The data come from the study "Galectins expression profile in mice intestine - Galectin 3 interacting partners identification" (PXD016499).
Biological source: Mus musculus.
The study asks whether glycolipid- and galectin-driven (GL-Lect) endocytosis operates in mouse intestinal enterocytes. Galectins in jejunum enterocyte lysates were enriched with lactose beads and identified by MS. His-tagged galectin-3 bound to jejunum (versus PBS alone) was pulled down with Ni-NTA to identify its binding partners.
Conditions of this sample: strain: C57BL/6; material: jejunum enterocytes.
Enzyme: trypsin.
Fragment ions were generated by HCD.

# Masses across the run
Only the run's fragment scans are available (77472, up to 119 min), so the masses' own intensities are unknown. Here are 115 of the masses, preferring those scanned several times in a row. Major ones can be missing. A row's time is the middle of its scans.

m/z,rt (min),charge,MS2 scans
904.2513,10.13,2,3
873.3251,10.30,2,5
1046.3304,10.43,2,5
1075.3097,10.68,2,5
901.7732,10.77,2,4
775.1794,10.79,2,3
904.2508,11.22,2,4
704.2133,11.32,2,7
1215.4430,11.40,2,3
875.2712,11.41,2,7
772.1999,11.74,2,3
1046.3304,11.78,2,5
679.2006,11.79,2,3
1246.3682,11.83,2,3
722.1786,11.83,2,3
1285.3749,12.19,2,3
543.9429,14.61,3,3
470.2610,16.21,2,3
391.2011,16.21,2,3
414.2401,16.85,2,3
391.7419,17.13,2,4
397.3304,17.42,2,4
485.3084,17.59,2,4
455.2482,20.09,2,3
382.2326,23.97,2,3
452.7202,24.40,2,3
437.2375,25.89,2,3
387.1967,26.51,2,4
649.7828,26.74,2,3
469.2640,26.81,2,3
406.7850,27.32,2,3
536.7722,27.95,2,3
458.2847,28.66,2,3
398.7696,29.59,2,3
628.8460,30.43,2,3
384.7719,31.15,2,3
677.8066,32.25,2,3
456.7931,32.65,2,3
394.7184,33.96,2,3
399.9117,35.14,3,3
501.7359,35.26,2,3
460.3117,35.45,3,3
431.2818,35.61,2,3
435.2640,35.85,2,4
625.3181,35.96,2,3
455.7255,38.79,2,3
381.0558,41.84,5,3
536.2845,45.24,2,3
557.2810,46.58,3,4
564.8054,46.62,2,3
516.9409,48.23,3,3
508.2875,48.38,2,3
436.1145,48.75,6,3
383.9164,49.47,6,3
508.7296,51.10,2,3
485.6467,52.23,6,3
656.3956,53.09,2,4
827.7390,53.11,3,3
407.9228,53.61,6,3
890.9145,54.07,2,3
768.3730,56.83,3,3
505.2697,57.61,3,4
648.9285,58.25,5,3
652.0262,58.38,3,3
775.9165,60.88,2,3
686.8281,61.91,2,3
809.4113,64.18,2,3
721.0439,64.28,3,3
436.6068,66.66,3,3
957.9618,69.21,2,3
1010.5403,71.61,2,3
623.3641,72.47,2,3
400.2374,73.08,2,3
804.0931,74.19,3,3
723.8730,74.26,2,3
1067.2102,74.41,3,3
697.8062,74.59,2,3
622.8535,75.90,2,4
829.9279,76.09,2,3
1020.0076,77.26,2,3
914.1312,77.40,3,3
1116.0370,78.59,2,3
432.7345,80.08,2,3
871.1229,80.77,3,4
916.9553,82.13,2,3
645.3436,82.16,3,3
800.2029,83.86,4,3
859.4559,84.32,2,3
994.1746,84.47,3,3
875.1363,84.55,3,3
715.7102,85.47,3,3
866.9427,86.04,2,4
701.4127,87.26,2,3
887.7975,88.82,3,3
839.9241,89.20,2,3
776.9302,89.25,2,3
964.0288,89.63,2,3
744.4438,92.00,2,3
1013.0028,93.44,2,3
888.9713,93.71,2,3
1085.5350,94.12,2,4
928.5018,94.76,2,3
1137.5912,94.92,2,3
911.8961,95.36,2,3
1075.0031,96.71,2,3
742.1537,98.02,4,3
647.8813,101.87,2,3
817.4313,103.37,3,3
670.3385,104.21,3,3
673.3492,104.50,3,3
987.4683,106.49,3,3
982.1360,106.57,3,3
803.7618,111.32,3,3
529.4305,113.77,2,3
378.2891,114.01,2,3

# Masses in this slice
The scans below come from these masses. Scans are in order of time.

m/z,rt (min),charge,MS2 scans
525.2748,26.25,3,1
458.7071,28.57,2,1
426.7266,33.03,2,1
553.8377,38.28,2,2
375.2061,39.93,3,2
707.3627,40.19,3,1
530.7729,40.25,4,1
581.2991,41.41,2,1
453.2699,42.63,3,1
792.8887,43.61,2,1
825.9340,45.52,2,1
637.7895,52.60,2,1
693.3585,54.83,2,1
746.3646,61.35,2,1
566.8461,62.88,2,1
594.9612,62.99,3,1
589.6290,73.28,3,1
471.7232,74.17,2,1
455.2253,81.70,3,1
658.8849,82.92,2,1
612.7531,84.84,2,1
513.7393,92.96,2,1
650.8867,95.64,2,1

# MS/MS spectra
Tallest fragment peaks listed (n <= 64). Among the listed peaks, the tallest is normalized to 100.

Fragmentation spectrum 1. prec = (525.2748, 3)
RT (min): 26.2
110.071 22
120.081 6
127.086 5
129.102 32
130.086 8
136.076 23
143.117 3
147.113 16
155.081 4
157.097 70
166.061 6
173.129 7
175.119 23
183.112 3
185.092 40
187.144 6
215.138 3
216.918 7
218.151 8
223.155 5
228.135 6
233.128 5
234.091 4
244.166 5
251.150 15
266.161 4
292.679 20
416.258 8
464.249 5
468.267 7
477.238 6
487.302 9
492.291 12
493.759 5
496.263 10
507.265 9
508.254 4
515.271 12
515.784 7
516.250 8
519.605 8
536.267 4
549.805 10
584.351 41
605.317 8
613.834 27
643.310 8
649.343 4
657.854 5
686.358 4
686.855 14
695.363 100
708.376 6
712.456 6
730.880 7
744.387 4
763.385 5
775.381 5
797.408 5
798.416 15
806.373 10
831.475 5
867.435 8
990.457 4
Assigned peaks: 136.076 [imm. Y]; 157.097 [a2]; 175.119 [y1]; 185.092 [b2]; 292.679 [y5^2]; 416.258 [y3]; 487.302 [y4]; 492.291 [y8^2]; 519.605 [prec-17^3]; 549.805 [y9^2]; 584.351 [y5]; 605.317 [y10-17^2]; 613.834 [y10^2]; 686.358 [y11-18^2]; 686.855 [y11-17^2]; 695.363 [y11^2]; 712.456 [y6]; 730.880 [y12^2]; 990.457 [b8]
Potential peptides:
#1 (+26.02)-SAYQDRDKPAQIR (0.70)

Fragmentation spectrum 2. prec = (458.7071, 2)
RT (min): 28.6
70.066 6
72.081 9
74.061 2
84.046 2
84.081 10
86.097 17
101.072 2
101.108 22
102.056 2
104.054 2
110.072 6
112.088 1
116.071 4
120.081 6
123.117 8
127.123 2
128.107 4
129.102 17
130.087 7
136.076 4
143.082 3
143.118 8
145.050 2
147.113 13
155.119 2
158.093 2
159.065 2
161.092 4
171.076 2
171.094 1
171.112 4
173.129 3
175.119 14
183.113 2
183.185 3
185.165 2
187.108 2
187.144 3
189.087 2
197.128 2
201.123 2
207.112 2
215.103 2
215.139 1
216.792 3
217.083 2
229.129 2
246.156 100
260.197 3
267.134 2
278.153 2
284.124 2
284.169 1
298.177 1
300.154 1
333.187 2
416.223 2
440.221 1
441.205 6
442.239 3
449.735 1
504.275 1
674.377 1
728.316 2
Assigned peaks: 74.061 [imm. T]; 84.046 [imm. E-18]; 84.081 [imm. K-17]; 101.108 [imm. K]; 102.056 [imm. E]; 104.054 [imm. M]; 120.081 [imm. F]; 129.102 [y1-18]; 130.087 [y1-17]; 147.113 [y1]; 161.092 [a2]; 171.076 [b2-18]; 189.087 [b2]; 278.153 [y2]; 728.316 [y6]
Potential peptides:
#1 STSFSEMK (0.90)

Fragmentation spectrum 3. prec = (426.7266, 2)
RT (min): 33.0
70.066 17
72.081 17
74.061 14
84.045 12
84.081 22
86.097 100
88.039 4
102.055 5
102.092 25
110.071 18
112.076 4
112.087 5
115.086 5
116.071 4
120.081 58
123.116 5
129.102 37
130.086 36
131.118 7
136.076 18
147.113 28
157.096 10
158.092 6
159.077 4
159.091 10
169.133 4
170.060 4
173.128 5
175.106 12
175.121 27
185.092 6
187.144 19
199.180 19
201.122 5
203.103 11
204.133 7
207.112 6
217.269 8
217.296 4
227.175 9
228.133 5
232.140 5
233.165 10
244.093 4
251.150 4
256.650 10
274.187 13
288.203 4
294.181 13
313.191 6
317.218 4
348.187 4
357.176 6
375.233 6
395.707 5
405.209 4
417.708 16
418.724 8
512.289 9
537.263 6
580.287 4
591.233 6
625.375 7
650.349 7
Assigned peaks: 74.061 [a1]; 84.045 [imm. E-18]; 84.081 [imm. K-17]; 86.097 [imm. L/I]; 102.055 [imm. E]; 120.081 [imm. F]; 129.102 [y1-18]; 130.086 [y1-17]; 147.113 [y1]; 175.106 [a2]; 185.092 [b2-18]; 203.103 [b2]; 294.181 [y2]; 357.176 [int LNE]; 405.209 [y3-18]; 537.263 [y4]; 650.349 [y5]
Potential peptides:
#1 TTLNEFK (0.45)

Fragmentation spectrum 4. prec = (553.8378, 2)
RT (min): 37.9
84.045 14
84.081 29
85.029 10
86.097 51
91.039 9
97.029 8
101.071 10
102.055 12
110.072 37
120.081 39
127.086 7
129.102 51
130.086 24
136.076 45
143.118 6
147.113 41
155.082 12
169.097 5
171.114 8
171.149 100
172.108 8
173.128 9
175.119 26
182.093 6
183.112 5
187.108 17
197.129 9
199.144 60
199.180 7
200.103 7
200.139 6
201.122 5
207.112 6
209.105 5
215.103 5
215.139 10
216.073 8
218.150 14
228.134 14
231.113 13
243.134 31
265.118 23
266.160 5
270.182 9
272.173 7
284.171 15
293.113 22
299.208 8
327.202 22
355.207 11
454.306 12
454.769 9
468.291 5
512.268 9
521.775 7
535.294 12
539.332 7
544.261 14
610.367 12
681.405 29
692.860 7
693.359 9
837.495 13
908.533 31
Assigned peaks: 84.081 [imm. K-17]; 86.097 [imm. L/I]; 110.072 [imm. H]; 129.102 [y1-18]; 130.086 [y1-17]; 143.118 [int VA-28]; 147.113 [y1]; 171.114 [int VA]; 171.149 [a2]; 199.144 [b2]; 209.105 [int AH]; 228.134 [int VAG]; 266.160 [y2-18]; 270.182 [b3]; 284.171 [y2]; 299.208 [a4]; 327.202 [b4]; 355.207 [y3]; 454.769 [y10^2]; 468.291 [y4]; 539.332 [y5]; 610.367 [y6]; 681.405 [y7]; 837.495 [y9]; 908.533 [y10]
Potential peptides:
#1 VVAGVAAALAHK (0.99)

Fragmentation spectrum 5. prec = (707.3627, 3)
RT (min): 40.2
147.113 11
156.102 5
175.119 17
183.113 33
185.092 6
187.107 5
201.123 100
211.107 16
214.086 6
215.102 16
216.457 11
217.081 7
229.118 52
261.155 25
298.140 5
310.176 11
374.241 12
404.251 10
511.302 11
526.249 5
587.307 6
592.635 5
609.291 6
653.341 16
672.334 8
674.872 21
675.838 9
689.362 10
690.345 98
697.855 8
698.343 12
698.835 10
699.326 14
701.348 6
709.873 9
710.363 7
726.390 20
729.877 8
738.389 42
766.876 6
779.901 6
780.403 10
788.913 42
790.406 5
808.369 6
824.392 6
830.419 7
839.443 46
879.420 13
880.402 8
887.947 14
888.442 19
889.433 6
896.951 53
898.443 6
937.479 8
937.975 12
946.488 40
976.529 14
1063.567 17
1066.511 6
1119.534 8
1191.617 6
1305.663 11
Assigned peaks: 147.113 [y1]; 187.107 [int VD-28]; 201.123 [a2]; 211.107 [b2-18]; 215.102 [int VD]; 217.081 [int DT]; 229.118 [b2]; 261.155 [y2]; 310.176 [b3-18]; 374.241 [y3]; 511.302 [y4]; 526.249 [b5-18]; 587.307 [y10-18^2]; 653.341 [y11^2]; 697.855 [b13^2]; 709.873 [y12^2]; 726.390 [y6]; 729.877 [y13-17^2]; 738.389 [y13^2]; 779.901 [y14-18^2]; 780.403 [y14-17^2]; 788.913 [y14^2]; 830.419 [y15-18^2]; 839.443 [y15^2]; 887.947 [y16-18^2]; 888.442 [y16-17^2]; 896.951 [y16^2]; 937.479 [y17-18^2]; 937.975 [y17-17^2]; 946.488 [y17^2]; 976.529 [y8]; 1063.567 [y9]; 1191.617 [y10]; 1305.663 [y11]
Potential peptides:
#1 EVVDTTGLNQSHLSQHLNK (0.99)

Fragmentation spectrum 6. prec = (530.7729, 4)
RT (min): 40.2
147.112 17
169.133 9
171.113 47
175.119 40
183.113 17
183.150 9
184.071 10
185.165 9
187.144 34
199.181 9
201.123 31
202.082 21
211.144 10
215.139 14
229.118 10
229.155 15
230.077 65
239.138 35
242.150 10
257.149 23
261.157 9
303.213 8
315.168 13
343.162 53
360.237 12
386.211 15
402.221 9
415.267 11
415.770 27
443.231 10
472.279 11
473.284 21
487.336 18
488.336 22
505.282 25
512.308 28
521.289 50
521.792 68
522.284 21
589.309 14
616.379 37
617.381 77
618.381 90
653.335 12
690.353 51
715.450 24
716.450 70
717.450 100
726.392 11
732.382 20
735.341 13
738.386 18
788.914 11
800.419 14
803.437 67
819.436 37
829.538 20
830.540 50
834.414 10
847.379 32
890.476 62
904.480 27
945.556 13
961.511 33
The same neutral mass as scan 5, at another charge and at about the same time. Recurring here: that scan's b2, y1, y2, y6, y11^2, y13^2 and y14^2.
Assigned peaks: 147.112 [y1]; 201.123 [a2]; 229.118 [b2]; 261.157 [y2]; 653.335 [y11^2]; 726.392 [y6]; 738.386 [y13^2]; 788.914 [y14^2]
Potential peptides:
#1 EVVDTTGLNQSHLSQHLNK (0.90)

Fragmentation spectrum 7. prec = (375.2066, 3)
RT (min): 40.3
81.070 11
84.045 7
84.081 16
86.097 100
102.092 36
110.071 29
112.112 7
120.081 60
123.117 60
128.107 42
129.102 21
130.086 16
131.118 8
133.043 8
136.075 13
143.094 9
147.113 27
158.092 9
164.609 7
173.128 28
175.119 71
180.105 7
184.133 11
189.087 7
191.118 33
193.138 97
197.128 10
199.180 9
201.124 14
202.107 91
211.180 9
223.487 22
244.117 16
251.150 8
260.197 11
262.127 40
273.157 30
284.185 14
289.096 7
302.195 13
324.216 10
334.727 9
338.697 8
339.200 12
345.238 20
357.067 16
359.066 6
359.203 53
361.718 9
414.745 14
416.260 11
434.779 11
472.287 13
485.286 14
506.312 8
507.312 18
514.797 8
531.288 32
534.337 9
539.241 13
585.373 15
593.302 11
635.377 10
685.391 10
Assigned peaks: 84.045 [imm. Q-17]; 86.097 [imm. L/I]; 110.071 [imm. H]; 133.043 [a1]; 158.092 [y1-17]; 175.119 [y1]; 180.105 [y3^2]; 284.185 [y5-18^2]; 289.096 [b2]; 359.203 [y3]; 361.718 [y6^2]; 472.287 [y4]; 539.241 [b4]; 585.373 [y5]
Potential peptides:
#1 C(+57.02)QLHLLPSR (0.99)

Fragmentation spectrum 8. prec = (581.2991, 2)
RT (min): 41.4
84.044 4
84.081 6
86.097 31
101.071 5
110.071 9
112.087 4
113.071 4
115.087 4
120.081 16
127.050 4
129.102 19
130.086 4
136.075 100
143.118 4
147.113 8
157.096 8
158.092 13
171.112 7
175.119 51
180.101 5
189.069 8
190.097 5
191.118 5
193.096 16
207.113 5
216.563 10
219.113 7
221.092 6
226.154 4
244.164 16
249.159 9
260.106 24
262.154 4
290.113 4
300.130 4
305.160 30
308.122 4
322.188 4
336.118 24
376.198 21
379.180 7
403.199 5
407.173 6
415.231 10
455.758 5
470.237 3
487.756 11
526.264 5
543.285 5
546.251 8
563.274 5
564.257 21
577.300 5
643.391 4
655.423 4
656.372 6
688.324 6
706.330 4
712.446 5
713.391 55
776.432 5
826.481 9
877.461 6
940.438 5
Assigned peaks: 84.044 [imm. Q-17]; 84.081 [imm. K-17]; 86.097 [imm. L/I]; 101.071 [imm. Q]; 129.102 [y1-18]; 130.086 [y1-17]; 136.075 [imm. Y]; 147.113 [y1]; 226.154 [y2-18]; 244.164 [y2]; 300.130 [int QGN]; 308.122 [a3]; 336.118 [b3]; 415.231 [y4]; 526.264 [y5-17]; 543.285 [y5]; 656.372 [y6]; 713.391 [y7]; 826.481 [y8]
Potential peptides:
#1 GDYIGLQGNPK (0.99)

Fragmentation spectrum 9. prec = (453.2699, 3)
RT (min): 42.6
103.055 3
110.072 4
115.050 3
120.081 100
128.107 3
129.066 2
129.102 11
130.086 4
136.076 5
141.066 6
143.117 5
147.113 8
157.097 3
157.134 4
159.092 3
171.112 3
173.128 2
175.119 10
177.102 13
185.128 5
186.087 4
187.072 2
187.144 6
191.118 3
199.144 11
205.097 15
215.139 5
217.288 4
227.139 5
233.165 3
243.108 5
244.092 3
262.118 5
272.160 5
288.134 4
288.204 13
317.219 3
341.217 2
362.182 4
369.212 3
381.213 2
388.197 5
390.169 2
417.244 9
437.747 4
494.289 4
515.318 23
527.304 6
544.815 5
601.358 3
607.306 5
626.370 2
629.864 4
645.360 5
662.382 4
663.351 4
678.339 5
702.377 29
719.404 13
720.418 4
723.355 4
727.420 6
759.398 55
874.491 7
Assigned peaks: 110.072 [imm. H]; 120.081 [imm. F]; 129.102 [a2]; 130.086 [y1-17]; 147.113 [y1]; 157.097 [b2]; 272.160 [int GIT]; 437.747 [y7^2]; 494.289 [y8^2]; 527.304 [y4]; 544.815 [y9^2]; 601.358 [y10^2]; 626.370 [y5]; 629.864 [y11^2]; 727.420 [y6]; 874.491 [y7]
Potential peptides:
#1 VGITLFTVSHRK (0.99)
Probably co-isolated: GGAGFPTGLK, charge 2, m/z 452.75; its peaks: 115.050 [b2]; 186.087 [b3]; 243.108 [b4]; 317.219 [y3]; 515.318 [y5]; 662.382 [y6]; 719.404 [y7]

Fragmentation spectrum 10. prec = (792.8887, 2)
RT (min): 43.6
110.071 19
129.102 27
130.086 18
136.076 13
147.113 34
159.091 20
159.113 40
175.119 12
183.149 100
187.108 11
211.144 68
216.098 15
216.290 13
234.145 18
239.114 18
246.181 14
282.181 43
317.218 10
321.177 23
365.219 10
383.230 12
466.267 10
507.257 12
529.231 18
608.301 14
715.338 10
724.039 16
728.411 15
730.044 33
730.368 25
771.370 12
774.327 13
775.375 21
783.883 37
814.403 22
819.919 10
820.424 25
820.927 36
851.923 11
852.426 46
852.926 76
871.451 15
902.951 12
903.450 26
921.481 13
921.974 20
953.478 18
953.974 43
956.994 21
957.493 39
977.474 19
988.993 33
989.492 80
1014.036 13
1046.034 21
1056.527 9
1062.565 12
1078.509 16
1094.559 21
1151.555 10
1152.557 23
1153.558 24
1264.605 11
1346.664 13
Assigned peaks: 129.102 [y1-18]; 130.086 [y1-17]; 136.076 [imm. Y]; 147.113 [y1]; 159.091 [imm. W]; 234.145 [y2]; 321.177 [y3]; 507.257 [y4]; 529.231 [b5]; 608.301 [y5]; 715.338 [b7]; 771.370 [y6]; 783.883 [prec-18^2]; 814.403 [b8]; 852.426 [y7-18]; 977.474 [b9]; 1056.527 [y9]; 1078.509 [b10]; 1153.558 [y10-18]; 1264.605 [b11]
Potential peptides:
#1 GRAEDSVVYTWSSK (0.99)

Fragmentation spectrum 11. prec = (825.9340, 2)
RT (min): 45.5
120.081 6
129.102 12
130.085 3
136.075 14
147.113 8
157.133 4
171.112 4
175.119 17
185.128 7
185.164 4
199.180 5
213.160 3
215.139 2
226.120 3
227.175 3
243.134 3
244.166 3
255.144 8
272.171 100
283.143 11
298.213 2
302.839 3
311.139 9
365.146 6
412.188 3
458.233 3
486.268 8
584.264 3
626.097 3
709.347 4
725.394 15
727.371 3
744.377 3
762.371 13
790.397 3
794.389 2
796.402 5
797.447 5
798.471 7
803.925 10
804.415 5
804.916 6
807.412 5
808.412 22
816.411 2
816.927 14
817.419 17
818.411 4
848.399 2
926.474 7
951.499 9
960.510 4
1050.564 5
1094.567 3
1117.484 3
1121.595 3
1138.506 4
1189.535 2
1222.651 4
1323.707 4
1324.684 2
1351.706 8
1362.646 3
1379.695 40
Assigned peaks: 120.081 [imm. F]; 136.075 [imm. Y]; 171.112 [int AV]; 175.119 [y1]; 255.144 [y2-17]; 272.171 [y2]; 283.143 [a2]; 311.139 [b2]; 412.188 [b3]; 458.233 [y4]; 725.394 [y7]; 816.927 [prec-18^2]; 817.419 [prec-17^2]; 926.474 [b8]; 951.499 [y9-17]; 1050.564 [y10-17]; 1121.595 [y11-17]; 1222.651 [y12-17]; 1323.707 [y13-17]; 1351.706 [a13]; 1379.695 [b13]
Potential peptides:
#1 YFTTAVSRPGLGEPR (0.99)

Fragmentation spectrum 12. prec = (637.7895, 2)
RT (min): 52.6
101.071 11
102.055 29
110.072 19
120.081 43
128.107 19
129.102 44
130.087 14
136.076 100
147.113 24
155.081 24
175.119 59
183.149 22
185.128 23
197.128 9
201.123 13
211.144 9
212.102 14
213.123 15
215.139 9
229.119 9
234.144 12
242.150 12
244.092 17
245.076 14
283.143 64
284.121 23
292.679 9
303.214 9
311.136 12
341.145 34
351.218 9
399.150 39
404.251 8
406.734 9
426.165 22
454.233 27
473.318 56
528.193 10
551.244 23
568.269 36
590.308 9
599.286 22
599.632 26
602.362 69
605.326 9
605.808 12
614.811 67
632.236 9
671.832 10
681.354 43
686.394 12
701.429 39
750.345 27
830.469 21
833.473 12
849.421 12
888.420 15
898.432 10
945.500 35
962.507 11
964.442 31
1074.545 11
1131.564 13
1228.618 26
Assigned peaks: 120.081 [imm. F]; 129.102 [y1-18]; 130.087 [y1-17]; 136.076 [imm. Y]; 147.113 [y1]; 234.144 [y2]; 283.143 [a2]; 311.136 [b2]; 404.251 [y4]; 426.165 [b3]; 590.308 [y6]; 750.345 [y7]; 849.421 [y8]; 964.442 [y9]
Potential peptides:
#1 YFDVC(+57.02)ADAVSK (0.99)

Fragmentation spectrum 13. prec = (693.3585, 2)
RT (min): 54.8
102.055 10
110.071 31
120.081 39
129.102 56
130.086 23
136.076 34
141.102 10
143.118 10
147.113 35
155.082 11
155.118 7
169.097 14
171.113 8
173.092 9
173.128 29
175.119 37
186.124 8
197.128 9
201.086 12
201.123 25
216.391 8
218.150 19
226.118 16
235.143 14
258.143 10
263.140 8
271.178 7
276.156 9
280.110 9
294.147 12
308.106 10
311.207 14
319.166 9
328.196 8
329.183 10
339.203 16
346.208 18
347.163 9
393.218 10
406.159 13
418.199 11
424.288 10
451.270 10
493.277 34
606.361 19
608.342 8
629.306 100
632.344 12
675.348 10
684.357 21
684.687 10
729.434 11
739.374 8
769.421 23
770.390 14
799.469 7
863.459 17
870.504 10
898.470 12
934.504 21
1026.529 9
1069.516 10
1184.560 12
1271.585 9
Assigned peaks: nothing assigned
Potential peptides: not identified

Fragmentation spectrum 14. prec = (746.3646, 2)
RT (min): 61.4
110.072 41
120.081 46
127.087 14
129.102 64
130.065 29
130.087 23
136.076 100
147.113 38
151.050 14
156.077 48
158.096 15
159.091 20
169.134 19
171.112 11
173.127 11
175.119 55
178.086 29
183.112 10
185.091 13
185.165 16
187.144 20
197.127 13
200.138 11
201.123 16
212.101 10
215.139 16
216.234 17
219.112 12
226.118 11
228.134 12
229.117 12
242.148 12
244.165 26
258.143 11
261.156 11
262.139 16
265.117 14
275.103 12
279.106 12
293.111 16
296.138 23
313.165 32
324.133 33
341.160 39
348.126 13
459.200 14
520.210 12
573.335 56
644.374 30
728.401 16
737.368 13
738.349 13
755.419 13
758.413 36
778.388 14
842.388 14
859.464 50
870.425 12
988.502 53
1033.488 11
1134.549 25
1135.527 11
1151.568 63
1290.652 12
Assigned peaks: 127.087 [a1]; 136.076 [imm. Y]; 159.091 [imm. W]; 175.119 [y1]; 185.091 [int PS]; 187.144 [int TI-28]; 197.127 [int TI-18]; 215.139 [int TI]; 265.117 [int YE-28]; 275.103 [int YE-18]; 293.111 [int YE]; 313.165 [a2]; 324.133 [b2-17]; 341.160 [b2]; 573.335 [y5]; 644.374 [y6]; 758.413 [y7]; 859.464 [y8]; 988.502 [y9]; 1134.549 [y10-17]; 1151.568 [y10]
Potential peptides:
#1 (+26.02)-QWYETNAPSTIR (0.85)

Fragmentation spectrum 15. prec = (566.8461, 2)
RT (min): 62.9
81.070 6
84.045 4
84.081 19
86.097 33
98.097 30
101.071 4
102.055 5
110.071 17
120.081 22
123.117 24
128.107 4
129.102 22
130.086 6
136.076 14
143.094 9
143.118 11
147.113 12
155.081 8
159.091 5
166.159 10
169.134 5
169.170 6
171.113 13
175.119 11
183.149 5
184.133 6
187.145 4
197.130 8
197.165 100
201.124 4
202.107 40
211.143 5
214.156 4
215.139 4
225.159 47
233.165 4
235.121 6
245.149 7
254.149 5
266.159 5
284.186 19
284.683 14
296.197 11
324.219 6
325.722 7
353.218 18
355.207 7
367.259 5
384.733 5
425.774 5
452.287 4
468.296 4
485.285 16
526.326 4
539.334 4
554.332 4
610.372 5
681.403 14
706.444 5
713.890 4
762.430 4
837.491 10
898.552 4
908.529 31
Relative to scan 4, the neutral mass is about 26.02 Da heavier. Shared peaks include that scan's y1, y3, y4, y5, y6, y7, y9 and y10. Shifted by that mass: scan 4's b2 to 225.159, b3 to 296.197, b4 to 353.218.
Assigned peaks: 84.081 [imm. K-17]; 86.097 [imm. L/I]; 98.097 [a1]; 110.071 [imm. H]; 129.102 [y1-18]; 130.086 [y1-17]; 143.118 [int VA-28]; 147.113 [y1]; 171.113 [int VA]; 197.165 [a2]; 225.159 [b2]; 266.159 [y2-18]; 296.197 [b3]; 353.218 [b4]; 355.207 [y3]; 452.287 [b5]; 468.296 [y4]; 539.334 [y5]; 610.372 [y6]; 681.403 [y7]; 837.491 [y9]; 908.529 [y10]
Potential peptides:
#1 (+26.02)-VVAGVAAALAHK (0.85)

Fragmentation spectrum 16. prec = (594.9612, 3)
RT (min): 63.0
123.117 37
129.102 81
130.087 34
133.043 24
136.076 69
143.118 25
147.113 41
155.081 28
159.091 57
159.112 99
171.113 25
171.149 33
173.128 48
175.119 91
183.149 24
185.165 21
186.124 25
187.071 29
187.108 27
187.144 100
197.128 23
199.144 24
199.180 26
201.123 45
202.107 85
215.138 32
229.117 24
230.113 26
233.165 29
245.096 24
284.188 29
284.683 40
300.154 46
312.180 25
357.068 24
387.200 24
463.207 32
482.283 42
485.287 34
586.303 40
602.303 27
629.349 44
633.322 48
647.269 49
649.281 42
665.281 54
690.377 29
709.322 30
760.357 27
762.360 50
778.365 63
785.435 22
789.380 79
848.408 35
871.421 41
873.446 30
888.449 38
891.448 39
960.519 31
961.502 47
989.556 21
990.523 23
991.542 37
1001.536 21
Assigned peaks: 133.043 [imm. C(cam)]; 136.076 [imm. Y]; 159.112 [a2]; 175.119 [y1]; 187.108 [b2]; 312.180 [y2]; 482.283 [y4]; 629.349 [y5]; 633.322 [y10^2]; 709.322 [int PM(+15.99)STYL]; 789.380 [y6]; 871.421 [y7-17]; 888.449 [y7]; 1001.536 [y8]
Potential peptides:
#1 SVPM(+15.99)STYLVC(+57.02)FAVHR (0.99)

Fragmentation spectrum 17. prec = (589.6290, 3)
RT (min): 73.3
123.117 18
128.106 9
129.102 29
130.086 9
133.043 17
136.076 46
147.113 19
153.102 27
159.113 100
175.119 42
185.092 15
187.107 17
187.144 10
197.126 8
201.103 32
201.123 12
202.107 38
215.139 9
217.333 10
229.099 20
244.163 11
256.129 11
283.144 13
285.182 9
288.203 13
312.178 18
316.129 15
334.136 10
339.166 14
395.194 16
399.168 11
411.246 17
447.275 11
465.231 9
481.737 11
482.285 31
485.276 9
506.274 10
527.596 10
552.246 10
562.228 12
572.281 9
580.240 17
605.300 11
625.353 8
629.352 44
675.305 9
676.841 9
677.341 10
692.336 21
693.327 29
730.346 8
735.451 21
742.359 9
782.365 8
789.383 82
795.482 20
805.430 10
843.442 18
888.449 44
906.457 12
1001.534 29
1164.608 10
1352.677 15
Relative to scan 16, this peptide measures about 16.00 Da lighter. Shared peaks include scan 16's b2, y1, y2, y4, y5, y6, y7 and y8.
Assigned peaks: 133.043 [imm. C(cam)]; 136.076 [imm. Y]; 159.113 [a2]; 175.119 [y1]; 187.107 [b2]; 197.126 [int VP]; 201.103 [int PM-28]; 229.099 [int PM]; 312.178 [y2]; 395.194 [y6^2]; 411.246 [y3]; 465.231 [int STYL]; 482.285 [y4]; 527.596 [y13^3]; 580.240 [int PMSTY]; 629.352 [y5]; 676.841 [y11^2]; 677.341 [y11^2 M+1]; 693.327 [int PMSTYL]; 742.359 [y12^2]; 789.383 [y6]; 888.449 [y7]; 1001.534 [y8]; 1164.608 [y9]; 1352.677 [y11]
Potential peptides:
#1 SVPMSTYLVC(+57.02)FAVHR (0.99)

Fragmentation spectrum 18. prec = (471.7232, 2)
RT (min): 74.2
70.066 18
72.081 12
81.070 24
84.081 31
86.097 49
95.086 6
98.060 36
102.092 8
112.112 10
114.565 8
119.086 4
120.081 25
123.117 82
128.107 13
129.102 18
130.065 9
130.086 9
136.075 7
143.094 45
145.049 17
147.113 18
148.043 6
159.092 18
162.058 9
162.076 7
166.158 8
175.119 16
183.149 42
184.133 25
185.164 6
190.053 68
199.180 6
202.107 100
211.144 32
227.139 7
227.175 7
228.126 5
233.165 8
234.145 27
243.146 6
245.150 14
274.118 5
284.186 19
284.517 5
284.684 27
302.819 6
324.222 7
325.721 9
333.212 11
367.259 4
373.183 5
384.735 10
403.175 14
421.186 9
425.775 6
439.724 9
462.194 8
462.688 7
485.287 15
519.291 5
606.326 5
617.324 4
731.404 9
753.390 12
Assigned peaks: 72.081 [imm. V]; 84.081 [imm. K-17]; 120.081 [imm. F]; 129.102 [y1-18]; 130.086 [y1-17]; 147.113 [y1]; 159.092 [imm. W]; 162.058 [a1]; 190.053 [b1]; 234.145 [y2]; 333.212 [y3]; 403.175 [int FSW-18]; 421.186 [int FSW]; 439.724 [prec-64^2]; 519.291 [y4]; 606.326 [y5]; 753.390 [y6]
Potential peptides:
#1 (+42.01)-M(+15.99)FSWVSK (0.99)

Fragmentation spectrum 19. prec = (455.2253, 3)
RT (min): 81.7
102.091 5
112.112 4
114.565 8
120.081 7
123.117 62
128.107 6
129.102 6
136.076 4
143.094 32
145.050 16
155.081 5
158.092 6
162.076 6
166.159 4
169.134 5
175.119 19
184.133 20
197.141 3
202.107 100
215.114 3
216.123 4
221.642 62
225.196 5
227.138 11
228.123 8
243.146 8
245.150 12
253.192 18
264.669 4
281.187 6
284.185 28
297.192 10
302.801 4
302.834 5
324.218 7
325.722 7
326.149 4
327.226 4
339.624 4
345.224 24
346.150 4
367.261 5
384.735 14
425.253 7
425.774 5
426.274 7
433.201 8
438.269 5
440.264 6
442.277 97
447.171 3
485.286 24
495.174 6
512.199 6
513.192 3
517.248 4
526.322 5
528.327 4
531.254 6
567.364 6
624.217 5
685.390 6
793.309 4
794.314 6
Assigned peaks: nothing assigned
Potential peptides: unidentified

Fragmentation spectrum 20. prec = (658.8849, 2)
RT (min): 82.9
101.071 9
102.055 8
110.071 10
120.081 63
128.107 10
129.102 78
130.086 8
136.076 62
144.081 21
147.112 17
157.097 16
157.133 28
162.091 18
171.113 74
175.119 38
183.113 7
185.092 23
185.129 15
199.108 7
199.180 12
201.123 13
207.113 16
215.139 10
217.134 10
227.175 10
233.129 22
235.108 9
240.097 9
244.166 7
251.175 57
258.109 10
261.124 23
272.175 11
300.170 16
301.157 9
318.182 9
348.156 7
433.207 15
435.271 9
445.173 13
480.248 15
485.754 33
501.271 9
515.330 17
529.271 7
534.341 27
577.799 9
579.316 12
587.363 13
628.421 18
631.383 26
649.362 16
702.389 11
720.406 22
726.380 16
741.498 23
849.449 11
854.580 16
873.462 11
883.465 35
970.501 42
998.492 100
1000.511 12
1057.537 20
Assigned peaks: 102.055 [a1]; 175.119 [y1]; 445.173 [b4-18]; 515.330 [y5]; 628.421 [y6]; 741.498 [y7]; 854.580 [y8]
Potential peptides:
#1 ESVM(+15.99)IIIGALVR (0.90)

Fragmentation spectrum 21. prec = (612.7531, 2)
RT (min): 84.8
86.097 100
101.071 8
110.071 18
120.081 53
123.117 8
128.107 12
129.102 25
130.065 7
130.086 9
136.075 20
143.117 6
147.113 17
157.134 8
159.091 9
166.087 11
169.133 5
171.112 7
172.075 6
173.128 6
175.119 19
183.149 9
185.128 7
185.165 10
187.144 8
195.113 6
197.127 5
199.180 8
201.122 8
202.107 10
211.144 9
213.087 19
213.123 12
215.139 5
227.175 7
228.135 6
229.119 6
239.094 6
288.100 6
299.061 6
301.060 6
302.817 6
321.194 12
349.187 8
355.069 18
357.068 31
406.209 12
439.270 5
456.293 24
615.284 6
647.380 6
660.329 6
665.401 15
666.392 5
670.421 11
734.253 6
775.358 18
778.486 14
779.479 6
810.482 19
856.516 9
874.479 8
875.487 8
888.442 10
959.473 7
Assigned peaks: 86.097 [imm. L/I]; 101.071 [a1]; 120.081 [imm. F]; 159.091 [imm. W]; 166.087 [y1]; 734.253 [b6]
Potential peptides:
#1 QDWGSC(+57.02)PDIF (0.60)

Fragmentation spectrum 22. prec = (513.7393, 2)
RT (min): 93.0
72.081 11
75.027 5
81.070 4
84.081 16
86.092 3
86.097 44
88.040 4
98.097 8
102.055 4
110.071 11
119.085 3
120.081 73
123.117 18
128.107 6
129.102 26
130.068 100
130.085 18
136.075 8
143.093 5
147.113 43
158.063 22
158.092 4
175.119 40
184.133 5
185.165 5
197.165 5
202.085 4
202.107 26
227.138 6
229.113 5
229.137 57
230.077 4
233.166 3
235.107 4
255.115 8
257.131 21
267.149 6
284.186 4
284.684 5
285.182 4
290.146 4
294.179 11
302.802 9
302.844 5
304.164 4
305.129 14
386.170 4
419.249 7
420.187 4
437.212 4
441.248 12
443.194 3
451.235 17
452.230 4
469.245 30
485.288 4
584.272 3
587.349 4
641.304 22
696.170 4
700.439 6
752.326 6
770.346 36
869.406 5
Assigned peaks: 72.081 [imm. V]; 88.040 [imm. D]; 102.055 [imm. E]; 120.081 [imm. F]; 130.068 [a1]; 158.063 [b1]; 158.092 [y1-17]; 175.119 [y1]; 229.137 [a2]; 257.131 [b2]; 290.146 [y2]; 386.170 [b3]; 420.187 [y3-17]; 437.212 [y3]; 443.194 [b4]; 584.272 [y4]; 641.304 [y5]; 752.326 [y6-18]; 770.346 [y6]; 869.406 [y7]
Potential peptides:
#1 (+26.02)-MVEGFFDR (0.85)

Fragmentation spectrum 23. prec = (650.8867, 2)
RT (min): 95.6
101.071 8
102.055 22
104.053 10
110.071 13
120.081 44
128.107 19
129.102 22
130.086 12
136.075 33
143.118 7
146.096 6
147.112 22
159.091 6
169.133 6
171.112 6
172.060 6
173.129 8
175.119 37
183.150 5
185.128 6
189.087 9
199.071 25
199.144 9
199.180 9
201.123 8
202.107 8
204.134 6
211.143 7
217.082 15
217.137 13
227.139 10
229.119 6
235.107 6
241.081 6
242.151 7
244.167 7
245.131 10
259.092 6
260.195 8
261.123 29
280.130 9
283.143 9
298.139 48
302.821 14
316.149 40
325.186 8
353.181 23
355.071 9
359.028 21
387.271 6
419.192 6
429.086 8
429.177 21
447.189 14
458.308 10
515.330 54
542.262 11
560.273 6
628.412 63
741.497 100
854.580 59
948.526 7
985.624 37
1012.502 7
Compared with scan 20, the neutral mass is about 16.00 Da lighter. Recurring here: scan 20's y1, y5, y6, y7 and y8.
Assigned peaks: 102.055 [a1]; 104.053 [imm. M]; 143.118 [int IG-28]; 171.112 [int IG]; 175.119 [y1]; 185.128 [int AL]; 189.087 [a2]; 199.071 [b2-18]; 217.082 [b2]; 217.137 [int MI-28]; 242.151 [int IGA]; 245.131 [int MI]; 298.139 [b3-18]; 316.149 [b3]; 387.271 [y3]; 419.192 [a4]; 429.177 [b4-18]; 447.189 [b4]; 458.308 [y4]; 515.330 [y5]; 542.262 [b5-18]; 560.273 [b5]; 628.412 [y6]; 741.497 [y7]; 854.580 [y8]; 985.624 [y9]
Potential peptides:
#1 ESVMIIIGALVR (0.99)

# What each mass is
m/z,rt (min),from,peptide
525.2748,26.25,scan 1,(+26.02)-SAYQDRDKPAQIR (uncertain)
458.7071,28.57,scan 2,STSFSEMK
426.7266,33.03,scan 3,TTLNEFK (only a guess)
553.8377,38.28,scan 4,VVAGVAAALAHK
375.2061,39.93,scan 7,C(+57.02)QLHLLPSR
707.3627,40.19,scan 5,EVVDTTGLNQSHLSQHLNK
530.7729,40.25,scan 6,EVVDTTGLNQSHLSQHLNK
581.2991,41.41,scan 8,GDYIGLQGNPK
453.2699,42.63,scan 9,VGITLFTVSHRK
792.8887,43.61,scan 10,GRAEDSVVYTWSSK
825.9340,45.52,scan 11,YFTTAVSRPGLGEPR
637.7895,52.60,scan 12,YFDVC(+57.02)ADAVSK
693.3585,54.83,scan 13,unknown
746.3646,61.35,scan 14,(+26.02)-QWYETNAPSTIR
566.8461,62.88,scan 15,(+26.02)-VVAGVAAALAHK
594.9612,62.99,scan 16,SVPM(+15.99)STYLVC(+57.02)FAVHR
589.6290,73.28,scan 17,SVPMSTYLVC(+57.02)FAVHR
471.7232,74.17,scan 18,(+42.01)-M(+15.99)FSWVSK
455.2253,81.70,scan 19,unknown
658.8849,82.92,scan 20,ESVM(+15.99)IIIGALVR
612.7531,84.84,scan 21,QDWGSC(+57.02)PDIF (uncertain)
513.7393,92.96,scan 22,(+26.02)-MVEGFFDR
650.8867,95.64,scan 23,ESVMIIIGALVR